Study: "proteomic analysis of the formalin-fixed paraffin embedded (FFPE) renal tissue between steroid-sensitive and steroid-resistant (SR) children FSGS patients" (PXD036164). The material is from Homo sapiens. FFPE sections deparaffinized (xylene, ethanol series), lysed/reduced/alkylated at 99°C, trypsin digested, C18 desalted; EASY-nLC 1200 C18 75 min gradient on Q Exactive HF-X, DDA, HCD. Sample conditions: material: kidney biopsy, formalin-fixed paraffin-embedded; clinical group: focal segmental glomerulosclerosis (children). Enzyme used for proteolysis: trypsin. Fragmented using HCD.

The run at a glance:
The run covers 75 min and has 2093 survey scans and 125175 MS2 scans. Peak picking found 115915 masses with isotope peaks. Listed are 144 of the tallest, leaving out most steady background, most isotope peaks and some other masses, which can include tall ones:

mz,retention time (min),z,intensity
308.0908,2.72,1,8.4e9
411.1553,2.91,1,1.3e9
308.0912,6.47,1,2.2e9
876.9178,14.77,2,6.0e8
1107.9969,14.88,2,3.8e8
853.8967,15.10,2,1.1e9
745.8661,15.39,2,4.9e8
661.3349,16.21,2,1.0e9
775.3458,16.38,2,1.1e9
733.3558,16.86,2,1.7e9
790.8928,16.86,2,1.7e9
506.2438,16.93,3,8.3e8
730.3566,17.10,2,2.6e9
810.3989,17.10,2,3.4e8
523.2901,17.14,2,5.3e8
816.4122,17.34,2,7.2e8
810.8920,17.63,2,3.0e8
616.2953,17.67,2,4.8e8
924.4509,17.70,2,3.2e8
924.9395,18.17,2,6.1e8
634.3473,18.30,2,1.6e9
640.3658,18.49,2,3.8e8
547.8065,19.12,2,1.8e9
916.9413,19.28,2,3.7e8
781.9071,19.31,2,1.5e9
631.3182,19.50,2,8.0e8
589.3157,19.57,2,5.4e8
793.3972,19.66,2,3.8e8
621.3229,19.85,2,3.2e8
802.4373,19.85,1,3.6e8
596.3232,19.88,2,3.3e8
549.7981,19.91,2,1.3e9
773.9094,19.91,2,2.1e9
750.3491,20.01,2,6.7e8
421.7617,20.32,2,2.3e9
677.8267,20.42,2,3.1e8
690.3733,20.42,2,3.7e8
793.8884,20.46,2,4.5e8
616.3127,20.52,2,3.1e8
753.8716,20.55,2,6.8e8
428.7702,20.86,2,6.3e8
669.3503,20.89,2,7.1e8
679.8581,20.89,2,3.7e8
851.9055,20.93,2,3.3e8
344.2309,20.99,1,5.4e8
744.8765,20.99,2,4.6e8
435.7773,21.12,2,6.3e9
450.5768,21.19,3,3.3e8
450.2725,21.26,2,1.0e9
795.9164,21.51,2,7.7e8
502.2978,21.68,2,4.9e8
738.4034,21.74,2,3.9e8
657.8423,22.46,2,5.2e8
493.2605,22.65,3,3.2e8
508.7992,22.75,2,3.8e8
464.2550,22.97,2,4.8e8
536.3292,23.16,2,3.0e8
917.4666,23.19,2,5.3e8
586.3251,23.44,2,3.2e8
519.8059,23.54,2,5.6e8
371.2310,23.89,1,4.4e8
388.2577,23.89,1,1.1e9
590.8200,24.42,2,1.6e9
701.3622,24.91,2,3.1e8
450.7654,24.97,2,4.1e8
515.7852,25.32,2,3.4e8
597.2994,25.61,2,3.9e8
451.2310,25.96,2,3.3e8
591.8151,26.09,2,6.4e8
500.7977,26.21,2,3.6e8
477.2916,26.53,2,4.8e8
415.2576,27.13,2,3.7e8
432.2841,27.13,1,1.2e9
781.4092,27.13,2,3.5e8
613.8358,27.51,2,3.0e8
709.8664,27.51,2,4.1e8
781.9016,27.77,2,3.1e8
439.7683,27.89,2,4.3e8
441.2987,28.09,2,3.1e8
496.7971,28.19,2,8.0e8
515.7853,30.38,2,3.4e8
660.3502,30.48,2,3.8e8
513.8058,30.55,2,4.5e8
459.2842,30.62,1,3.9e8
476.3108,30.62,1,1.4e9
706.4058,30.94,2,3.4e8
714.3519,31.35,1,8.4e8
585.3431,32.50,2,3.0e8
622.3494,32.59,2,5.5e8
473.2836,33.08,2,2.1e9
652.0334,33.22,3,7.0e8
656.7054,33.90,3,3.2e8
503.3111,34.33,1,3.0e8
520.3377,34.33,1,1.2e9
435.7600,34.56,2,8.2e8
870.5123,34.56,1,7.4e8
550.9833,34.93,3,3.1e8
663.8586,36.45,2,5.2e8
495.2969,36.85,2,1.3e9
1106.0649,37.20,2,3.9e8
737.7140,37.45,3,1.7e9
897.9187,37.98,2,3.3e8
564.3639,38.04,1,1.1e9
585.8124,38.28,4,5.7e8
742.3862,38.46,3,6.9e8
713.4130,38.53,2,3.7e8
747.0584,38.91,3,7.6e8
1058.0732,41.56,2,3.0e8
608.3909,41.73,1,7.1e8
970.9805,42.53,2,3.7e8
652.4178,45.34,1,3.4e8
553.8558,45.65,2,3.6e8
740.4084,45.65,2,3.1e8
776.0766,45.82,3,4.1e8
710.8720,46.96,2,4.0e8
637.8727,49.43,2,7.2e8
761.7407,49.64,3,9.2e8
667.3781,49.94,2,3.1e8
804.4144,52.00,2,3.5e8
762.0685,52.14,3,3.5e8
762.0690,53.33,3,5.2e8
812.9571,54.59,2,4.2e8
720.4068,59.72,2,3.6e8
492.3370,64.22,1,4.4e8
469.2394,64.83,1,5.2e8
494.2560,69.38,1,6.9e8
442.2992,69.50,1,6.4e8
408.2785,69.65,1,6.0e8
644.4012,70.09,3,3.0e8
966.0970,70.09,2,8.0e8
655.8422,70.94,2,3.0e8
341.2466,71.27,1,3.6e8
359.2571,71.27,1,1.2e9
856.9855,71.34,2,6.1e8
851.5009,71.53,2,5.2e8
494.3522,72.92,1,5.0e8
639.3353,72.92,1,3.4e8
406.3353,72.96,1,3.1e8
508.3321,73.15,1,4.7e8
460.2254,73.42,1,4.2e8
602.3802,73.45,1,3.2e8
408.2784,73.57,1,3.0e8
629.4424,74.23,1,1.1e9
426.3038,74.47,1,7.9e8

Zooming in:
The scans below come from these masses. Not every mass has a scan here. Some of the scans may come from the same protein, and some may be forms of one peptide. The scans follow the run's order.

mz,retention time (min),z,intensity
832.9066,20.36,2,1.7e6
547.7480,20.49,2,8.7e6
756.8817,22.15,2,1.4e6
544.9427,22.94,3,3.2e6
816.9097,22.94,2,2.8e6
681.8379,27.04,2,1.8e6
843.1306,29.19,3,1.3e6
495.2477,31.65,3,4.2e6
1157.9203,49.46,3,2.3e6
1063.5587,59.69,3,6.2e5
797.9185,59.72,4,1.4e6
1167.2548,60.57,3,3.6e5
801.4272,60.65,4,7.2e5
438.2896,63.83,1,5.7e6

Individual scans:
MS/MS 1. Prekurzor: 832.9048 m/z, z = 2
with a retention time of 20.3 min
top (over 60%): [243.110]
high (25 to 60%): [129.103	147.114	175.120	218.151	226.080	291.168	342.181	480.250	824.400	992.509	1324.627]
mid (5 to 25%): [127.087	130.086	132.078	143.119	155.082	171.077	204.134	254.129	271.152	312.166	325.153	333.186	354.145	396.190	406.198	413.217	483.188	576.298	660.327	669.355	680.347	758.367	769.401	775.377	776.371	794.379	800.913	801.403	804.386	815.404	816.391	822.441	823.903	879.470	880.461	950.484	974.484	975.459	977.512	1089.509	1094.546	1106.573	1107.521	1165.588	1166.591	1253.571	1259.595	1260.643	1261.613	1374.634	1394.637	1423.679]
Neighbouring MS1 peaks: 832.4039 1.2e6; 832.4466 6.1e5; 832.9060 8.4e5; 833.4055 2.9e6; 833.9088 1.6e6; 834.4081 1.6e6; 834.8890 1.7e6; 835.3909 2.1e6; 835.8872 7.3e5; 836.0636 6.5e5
Candidate peptides:
#1 NRPTSISW(+31.99)DGLDSGK (confidence 0.80)
Matched peaks:
prec-NH3++: 824.400
y3: 291.168
y1-H2O: 129.103
y1: 147.114
prec-H2O++: 823.903
b12: 1374.634
b8: 974.484
b9: 1089.509
y2: 204.134
y6: 576.298
y1-NH3: 130.086
b2: 271.152
y4: 406.198
b2-NH3: 254.129
b6: 669.355
y13: 1394.637
b11: 1259.595

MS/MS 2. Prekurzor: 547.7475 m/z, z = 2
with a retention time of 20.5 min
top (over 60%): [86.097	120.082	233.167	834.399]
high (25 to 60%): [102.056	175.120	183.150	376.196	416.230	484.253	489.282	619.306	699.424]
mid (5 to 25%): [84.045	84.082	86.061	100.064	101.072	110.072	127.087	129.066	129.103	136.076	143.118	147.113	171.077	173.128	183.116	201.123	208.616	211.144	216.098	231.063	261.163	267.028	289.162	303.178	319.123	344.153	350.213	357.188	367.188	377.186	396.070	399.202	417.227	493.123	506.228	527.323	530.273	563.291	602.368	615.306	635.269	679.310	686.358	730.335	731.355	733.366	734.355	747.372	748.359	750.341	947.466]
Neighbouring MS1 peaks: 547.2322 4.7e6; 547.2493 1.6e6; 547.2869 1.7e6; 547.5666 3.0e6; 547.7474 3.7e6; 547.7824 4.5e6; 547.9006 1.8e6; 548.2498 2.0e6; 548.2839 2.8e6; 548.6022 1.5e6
Candidate peptides:
#1 C(+47.98)DEPILSNR (confidence 0.85)
Matched peaks:
L/I immonium: 86.097
y4: 489.282
y1: 175.120
y3: 376.196
y6: 699.424
E immonium: 102.056
y6++: 350.213
y5: 602.368
b3: 396.070
E-H2O immonium: 84.045
b4: 493.123
y2: 289.162
b2: 267.028

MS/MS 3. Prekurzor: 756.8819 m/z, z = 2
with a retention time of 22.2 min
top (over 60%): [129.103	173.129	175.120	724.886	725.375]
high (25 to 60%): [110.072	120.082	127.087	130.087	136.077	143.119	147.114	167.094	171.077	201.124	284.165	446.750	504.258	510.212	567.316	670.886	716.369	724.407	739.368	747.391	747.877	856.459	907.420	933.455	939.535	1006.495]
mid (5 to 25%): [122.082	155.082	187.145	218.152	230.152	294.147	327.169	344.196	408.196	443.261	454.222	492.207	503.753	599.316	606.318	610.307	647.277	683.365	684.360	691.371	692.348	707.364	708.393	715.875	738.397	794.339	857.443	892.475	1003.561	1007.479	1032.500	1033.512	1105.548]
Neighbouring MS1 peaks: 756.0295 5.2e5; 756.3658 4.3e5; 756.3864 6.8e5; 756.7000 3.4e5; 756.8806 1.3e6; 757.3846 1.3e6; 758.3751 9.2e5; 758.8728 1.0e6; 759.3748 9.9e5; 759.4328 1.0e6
Candidate peptides: no confident match

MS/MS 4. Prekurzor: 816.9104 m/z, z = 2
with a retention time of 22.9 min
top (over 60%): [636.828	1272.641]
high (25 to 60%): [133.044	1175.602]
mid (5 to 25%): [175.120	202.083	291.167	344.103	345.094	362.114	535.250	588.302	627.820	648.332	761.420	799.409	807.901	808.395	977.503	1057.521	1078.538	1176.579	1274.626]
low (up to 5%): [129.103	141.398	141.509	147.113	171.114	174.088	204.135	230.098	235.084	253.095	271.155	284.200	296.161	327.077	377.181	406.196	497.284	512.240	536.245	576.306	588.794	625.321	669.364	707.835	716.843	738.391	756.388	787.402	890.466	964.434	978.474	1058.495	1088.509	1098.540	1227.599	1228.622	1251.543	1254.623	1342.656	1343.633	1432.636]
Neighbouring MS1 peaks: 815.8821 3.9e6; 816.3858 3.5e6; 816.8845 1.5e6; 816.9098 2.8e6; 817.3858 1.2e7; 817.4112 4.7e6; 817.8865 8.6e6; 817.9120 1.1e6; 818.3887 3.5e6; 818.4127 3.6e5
Candidate peptides:
#1 NRPTSISWDGLDSGK (confidence 0.90)
Matched peaks:
prec-NH3++: 808.395
y3: 291.167
prec-H2O++: 807.901
b9: 1057.521
y4: 406.196
y6: 576.306
b12: 1342.656
y2: 204.135
y1-H2O: 129.103
y1: 147.113
b11: 1227.599
b2: 271.155
b7-H2O: 738.391
b6: 669.364
y9: 964.434
b7: 756.388

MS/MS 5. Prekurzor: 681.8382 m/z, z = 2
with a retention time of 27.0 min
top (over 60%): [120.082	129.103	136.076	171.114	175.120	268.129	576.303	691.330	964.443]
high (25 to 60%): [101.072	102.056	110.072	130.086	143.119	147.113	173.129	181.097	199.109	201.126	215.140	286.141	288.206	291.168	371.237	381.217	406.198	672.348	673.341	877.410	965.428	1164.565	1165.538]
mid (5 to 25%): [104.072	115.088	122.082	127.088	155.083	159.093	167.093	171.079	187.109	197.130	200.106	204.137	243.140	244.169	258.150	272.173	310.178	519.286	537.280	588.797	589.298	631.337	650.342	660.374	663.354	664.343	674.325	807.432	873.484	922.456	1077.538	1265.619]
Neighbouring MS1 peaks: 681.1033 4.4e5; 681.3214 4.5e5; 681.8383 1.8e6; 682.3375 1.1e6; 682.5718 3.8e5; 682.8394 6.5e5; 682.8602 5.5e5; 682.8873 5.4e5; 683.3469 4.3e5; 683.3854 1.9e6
Against scan 4, this peptide measures about 270.14 Da lighter. Shared peaks include that scan's y1, y2, y3, y4, y6 and y9.
Candidate peptides:
#1 PTSISWDGLDSGK (confidence 0.99)
Matched peaks:
y7: 691.330
y9: 964.443
a2: 171.114
b3-H2O: 268.129
y1-H2O: 129.103
y6: 576.303
b2: 199.109
b3: 286.141
y1: 147.113
int SI-CO: 173.129
y3: 291.168
y8: 877.410
y11: 1164.565
int SI: 201.126
b6: 672.348
b4-H2O: 381.217
b2-H2O: 181.097
y1-NH3: 130.086
y4: 406.198
y12: 1265.619
y10: 1077.538
a3: 258.150
y2: 204.137
W immonium: 159.093
y2-NH3: 187.109
y5: 519.286

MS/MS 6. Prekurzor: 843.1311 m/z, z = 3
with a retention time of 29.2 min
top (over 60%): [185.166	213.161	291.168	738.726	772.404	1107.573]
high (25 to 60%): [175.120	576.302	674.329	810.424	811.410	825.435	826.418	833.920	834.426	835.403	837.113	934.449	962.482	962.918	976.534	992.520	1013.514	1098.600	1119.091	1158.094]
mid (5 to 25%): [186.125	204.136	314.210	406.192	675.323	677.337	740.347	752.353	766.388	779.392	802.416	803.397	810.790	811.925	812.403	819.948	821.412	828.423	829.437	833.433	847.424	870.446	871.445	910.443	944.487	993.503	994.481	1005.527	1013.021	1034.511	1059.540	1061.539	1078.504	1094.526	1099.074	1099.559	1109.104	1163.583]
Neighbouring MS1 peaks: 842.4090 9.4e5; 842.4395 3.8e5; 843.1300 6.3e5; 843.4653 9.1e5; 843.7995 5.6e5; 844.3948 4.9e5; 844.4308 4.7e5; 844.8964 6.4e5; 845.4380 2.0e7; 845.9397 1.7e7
Candidate peptides:
#1 VLTPTQVK(+28.03)NRPTSISWDGLDSGK (confidence 0.30)
Matched peaks:
y20++: 1107.573
y20+++: 738.726
y21+++: 772.404
b2: 213.161
a2: 185.166
y3: 291.168
y6: 576.302
y21++: 1158.094
b17++: 976.534
b20++: 1119.091
prec-H2O+++: 837.113
y2-H2O: 186.125
y2: 204.136
b3: 314.210
y4: 406.192
y17++: 944.487
y20-NH3++: 1099.074

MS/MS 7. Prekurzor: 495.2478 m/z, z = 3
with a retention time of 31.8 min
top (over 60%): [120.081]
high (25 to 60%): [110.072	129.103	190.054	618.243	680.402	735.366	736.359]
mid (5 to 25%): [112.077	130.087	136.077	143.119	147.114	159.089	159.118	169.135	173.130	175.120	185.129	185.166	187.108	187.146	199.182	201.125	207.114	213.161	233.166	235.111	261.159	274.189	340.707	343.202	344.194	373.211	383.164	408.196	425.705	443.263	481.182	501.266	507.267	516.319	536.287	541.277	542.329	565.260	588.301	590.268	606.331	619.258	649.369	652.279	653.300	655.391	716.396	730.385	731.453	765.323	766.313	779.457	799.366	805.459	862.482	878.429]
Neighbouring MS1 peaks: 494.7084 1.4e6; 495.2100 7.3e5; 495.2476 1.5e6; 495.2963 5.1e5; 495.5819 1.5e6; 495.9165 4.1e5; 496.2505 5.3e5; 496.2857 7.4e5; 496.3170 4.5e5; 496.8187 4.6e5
Candidate peptides:
#1 (+27.99)-EWHHFLVVNM(+15.99)K (confidence 0.85)
Matched peaks:
F immonium: 120.081
H immonium: 110.072
y1-H2O: 129.103
b4: 618.243
y1: 147.114
b5: 765.323
W immonium: 159.089
b3: 481.182
y4: 507.267
y1-NH3: 130.087
y4-CH4SO: 443.263
b5++: 383.164
y3: 408.196
y5: 606.331
y3-CH4SO: 344.194

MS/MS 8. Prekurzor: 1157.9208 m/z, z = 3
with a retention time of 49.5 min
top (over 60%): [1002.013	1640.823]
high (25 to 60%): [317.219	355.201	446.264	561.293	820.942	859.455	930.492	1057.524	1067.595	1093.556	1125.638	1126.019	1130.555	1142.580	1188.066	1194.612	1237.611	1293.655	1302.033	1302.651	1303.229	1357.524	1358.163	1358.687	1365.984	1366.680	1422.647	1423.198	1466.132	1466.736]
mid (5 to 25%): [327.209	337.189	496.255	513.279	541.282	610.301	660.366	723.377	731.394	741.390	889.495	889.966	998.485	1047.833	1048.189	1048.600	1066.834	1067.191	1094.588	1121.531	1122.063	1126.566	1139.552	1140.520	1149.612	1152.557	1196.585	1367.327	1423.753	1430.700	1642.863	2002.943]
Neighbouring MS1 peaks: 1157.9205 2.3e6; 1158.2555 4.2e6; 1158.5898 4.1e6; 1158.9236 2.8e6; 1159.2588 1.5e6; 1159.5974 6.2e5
Candidate peptides:
#1 WSGPLSLQEVDEQPQHPLHVTYAGAAVDELGK (confidence 0.99)
Matched peaks:
y19++: 1002.013
y22++: 1188.066
y12: 1194.612
y13: 1293.655
y23++: 1237.611
y21++: 1130.555
y5: 561.293
y4: 446.264
y20-NH3++: 1057.524
y3: 317.219
y9: 859.455
y11: 1093.556
y16++: 820.942
int SGPL: 355.201
y10: 930.492
y14: 1430.700
y7: 731.394
b5: 541.282
b6-H2O: 610.301
b7: 741.390
y6: 660.366
a5: 513.279
y21-NH3++: 1122.063
b20++: 1139.552
b7-H2O: 723.377
b9: 998.485

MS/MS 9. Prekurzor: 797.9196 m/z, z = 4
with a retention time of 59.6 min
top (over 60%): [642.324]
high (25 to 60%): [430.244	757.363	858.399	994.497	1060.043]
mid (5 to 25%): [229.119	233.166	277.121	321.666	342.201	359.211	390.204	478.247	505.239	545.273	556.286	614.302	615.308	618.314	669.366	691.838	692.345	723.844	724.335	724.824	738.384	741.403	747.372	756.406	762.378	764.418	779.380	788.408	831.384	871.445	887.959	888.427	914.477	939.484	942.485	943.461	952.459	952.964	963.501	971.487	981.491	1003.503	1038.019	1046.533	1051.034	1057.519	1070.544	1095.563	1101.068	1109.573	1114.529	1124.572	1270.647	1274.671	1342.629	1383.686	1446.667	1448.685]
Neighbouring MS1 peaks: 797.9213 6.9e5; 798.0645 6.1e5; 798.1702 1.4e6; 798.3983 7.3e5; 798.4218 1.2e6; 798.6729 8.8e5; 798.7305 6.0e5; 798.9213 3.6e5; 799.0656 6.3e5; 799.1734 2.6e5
Relative to scan 4, the neutral mass is about 1555.84 Da heavier. Recurring here: that scan's b6, b7, b9 and b12.
Candidate peptides:
#1 NRPTSISWDGLDSGK(+14.02)LYTLVLTDPDAPSR (confidence 0.75)
#2 NRPTSISWDGLD(+14.02)SGKLYTLVLTDPDAPSR (confidence 0.10)
Matched peaks under the best match:
y6: 642.324
y4: 430.244
y8: 858.399
b19++: 1060.043
b18-H2O++: 994.497
y6++: 321.666
b18++: 1003.503
y9: 971.487
b20++: 1109.573
b7: 756.406
b6: 669.366
b9: 1057.519
b8: 942.485
b17++: 952.964
b19-H2O++: 1051.034
int LD: 229.119
y5: 545.273
b12: 1342.629
b16++: 871.445
b10: 1114.529
b5: 556.286
b7-H2O: 738.384
y10: 1070.544
b20-NH3++: 1101.068
b11++: 614.302

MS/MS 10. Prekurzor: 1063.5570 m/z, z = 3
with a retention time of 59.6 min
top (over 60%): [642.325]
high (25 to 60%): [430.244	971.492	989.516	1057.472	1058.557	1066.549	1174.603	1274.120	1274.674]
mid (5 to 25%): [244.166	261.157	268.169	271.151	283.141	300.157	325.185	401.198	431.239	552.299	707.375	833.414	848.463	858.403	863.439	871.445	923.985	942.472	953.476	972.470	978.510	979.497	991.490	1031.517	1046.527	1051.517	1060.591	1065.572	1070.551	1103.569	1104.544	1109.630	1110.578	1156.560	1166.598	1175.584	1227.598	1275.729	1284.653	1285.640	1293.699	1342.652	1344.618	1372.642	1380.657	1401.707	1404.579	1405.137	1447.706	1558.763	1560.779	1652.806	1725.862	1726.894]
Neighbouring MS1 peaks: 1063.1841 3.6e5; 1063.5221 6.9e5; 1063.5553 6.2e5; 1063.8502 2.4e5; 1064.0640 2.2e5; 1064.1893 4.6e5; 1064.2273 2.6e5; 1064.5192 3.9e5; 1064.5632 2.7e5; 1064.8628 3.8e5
Candidate peptides:
#1 NRPTSISWDGLDSGK(+14.02)LYTLVLTDPDAPSR (confidence 0.35)
Matched peaks:
y6: 642.325
y4: 430.244
y9: 971.492
y20++: 1066.549
b12: 1342.652
y9-H2O: 953.476
y10: 1070.551
y8: 858.403
y17++: 923.985
y11-NH3: 1166.598
b16++: 871.445
b8: 942.472
b2: 271.151
b19-NH3++: 1051.517
b11: 1227.598

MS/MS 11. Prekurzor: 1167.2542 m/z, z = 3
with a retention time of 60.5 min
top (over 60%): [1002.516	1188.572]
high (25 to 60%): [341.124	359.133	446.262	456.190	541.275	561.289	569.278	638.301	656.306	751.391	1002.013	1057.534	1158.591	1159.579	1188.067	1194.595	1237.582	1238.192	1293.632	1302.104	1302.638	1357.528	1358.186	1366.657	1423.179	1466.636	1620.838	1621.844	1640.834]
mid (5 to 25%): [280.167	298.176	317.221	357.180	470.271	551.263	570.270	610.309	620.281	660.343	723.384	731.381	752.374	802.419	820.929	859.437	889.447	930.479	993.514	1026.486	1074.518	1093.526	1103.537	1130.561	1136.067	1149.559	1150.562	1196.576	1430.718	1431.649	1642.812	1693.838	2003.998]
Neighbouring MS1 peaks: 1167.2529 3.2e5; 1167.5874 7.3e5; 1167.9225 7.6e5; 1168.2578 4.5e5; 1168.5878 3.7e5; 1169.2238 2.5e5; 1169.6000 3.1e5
Against scan 8, the neutral mass is about 28.00 Da heavier. Shared peaks include that scan's y9, y10, y12, y14, y16++, y19++, y21++ and y22++. Shifted by that mass: scan 8's b5 to 569.278, b9 to 1026.486.
Candidate peptides:
#1 (+27.99)-WSGPLSLQEVDEQPQHPLHVTYAGAAVDELGK (confidence 0.90)
Matched peaks:
y19++ isotope: 1002.516
y22++ isotope: 1188.572
y19++: 1002.013
b3: 359.133
b4: 456.190
b5: 569.278
y16: 1640.834
b6-H2O: 638.301
b3-H2O: 341.124
y22++: 1188.067
b6: 656.306
b7-H2O: 751.391
y12: 1194.595
a5: 541.275
y24-NH3++: 1293.632
y4: 446.262
y20-NH3++: 1057.534
y5: 561.289
b9: 1026.486
y9: 859.437
y10: 930.479
y11: 1093.526
y21++: 1130.561
y7: 731.381
y17++: 889.447
y6: 660.343
y14: 1430.718
y3: 317.221
int PLS: 298.176
y16++: 820.929
y19-NH3++: 993.514
b5-H2O: 551.263
y8: 802.419

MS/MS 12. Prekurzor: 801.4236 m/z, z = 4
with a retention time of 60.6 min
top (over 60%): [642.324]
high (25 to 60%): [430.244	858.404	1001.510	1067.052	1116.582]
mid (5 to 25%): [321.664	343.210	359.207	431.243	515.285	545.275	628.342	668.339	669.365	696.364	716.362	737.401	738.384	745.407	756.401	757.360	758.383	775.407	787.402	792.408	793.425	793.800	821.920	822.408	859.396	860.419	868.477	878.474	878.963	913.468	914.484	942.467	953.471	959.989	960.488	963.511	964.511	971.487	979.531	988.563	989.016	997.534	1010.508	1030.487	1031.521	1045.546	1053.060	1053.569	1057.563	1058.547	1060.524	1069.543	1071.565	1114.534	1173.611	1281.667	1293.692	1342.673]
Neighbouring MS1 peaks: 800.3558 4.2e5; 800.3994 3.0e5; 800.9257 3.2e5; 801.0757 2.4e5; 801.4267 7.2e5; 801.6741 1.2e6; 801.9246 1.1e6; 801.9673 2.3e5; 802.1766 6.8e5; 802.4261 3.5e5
Compared with scan 4, this peptide measures about 1569.86 Da heavier. The peaks in common include scan 4's b6, b7 and b12.
Candidate peptides:
#1 NRPTSISWDGLDSGK(+28.03)LYTLVLTDPDAPSR (confidence 0.80)
Matched peaks:
y6: 642.324
y4: 430.244
b19++: 1067.052
b20++: 1116.582
y8: 858.404
b18-H2O++: 1001.510
b18++: 1010.508
y9: 971.487
b19-NH3++: 1058.547
y7: 757.360
b17++ isotope: 960.488
y6++: 321.664
b7: 756.401
y16-H2O++: 878.474
b7-H2O: 738.384
b6: 669.365
b10: 1114.534
y16-NH3++: 878.963
b17++: 959.989
y5: 545.275
y3: 359.207
b12: 1342.673
b15++: 821.920
y18-H2O++: 979.531
y9-H2O: 953.471
b8: 942.467
a8: 914.484

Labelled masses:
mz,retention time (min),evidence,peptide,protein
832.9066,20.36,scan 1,NRPTSISW(+31.99)DGLDSGK (uncertain),"PEBP1, if the peptide is right"
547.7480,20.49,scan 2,C(+47.98)DEPILSNR,PEBP1
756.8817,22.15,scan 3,unknown,-
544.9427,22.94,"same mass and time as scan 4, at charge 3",NRPTSISWDGLDSGK,PEBP1
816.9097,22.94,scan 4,NRPTSISWDGLDSGK,PEBP1
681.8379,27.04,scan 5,PTSISWDGLDSGK,PEBP1
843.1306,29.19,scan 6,VLTPTQVK(+28.03)NRPTSISWDGLDSGK (only a guess),"PEBP1, if the peptide is right"
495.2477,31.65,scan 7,(+27.99)-EWHHFLVVNM(+15.99)K,PEBP1
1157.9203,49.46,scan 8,WSGPLSLQEVDEQPQHPLHVTYAGAAVDELGK,PEBP1
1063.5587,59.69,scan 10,NRPTSISWDGLDSGK(+14.02)LYTLVLTDPDAPSR (only a guess),"PEBP1, if the peptide is right"
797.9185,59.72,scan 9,NRPTSISWDGLDSGK(+14.02)LYTLVLTDPDAPSR (site uncertain),PEBP1
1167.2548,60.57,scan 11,(+27.99)-WSGPLSLQEVDEQPQHPLHVTYAGAAVDELGK,PEBP1
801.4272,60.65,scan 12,NRPTSISWDGLDSGK(+28.03)LYTLVLTDPDAPSR (uncertain),"PEBP1, if the peptide is right"
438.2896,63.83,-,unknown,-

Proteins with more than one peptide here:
- Scans 2, 4, 5, 7, 8, 9 and 11: 6 peptides of Phosphatidylethanolamine-binding protein 1 (PEBP1, P30086). These scans cover residues 8-39, 48-76, 83-93 and 133-141 of its 187 residues. Scans 1, 6, 10 and 12 may belong here too.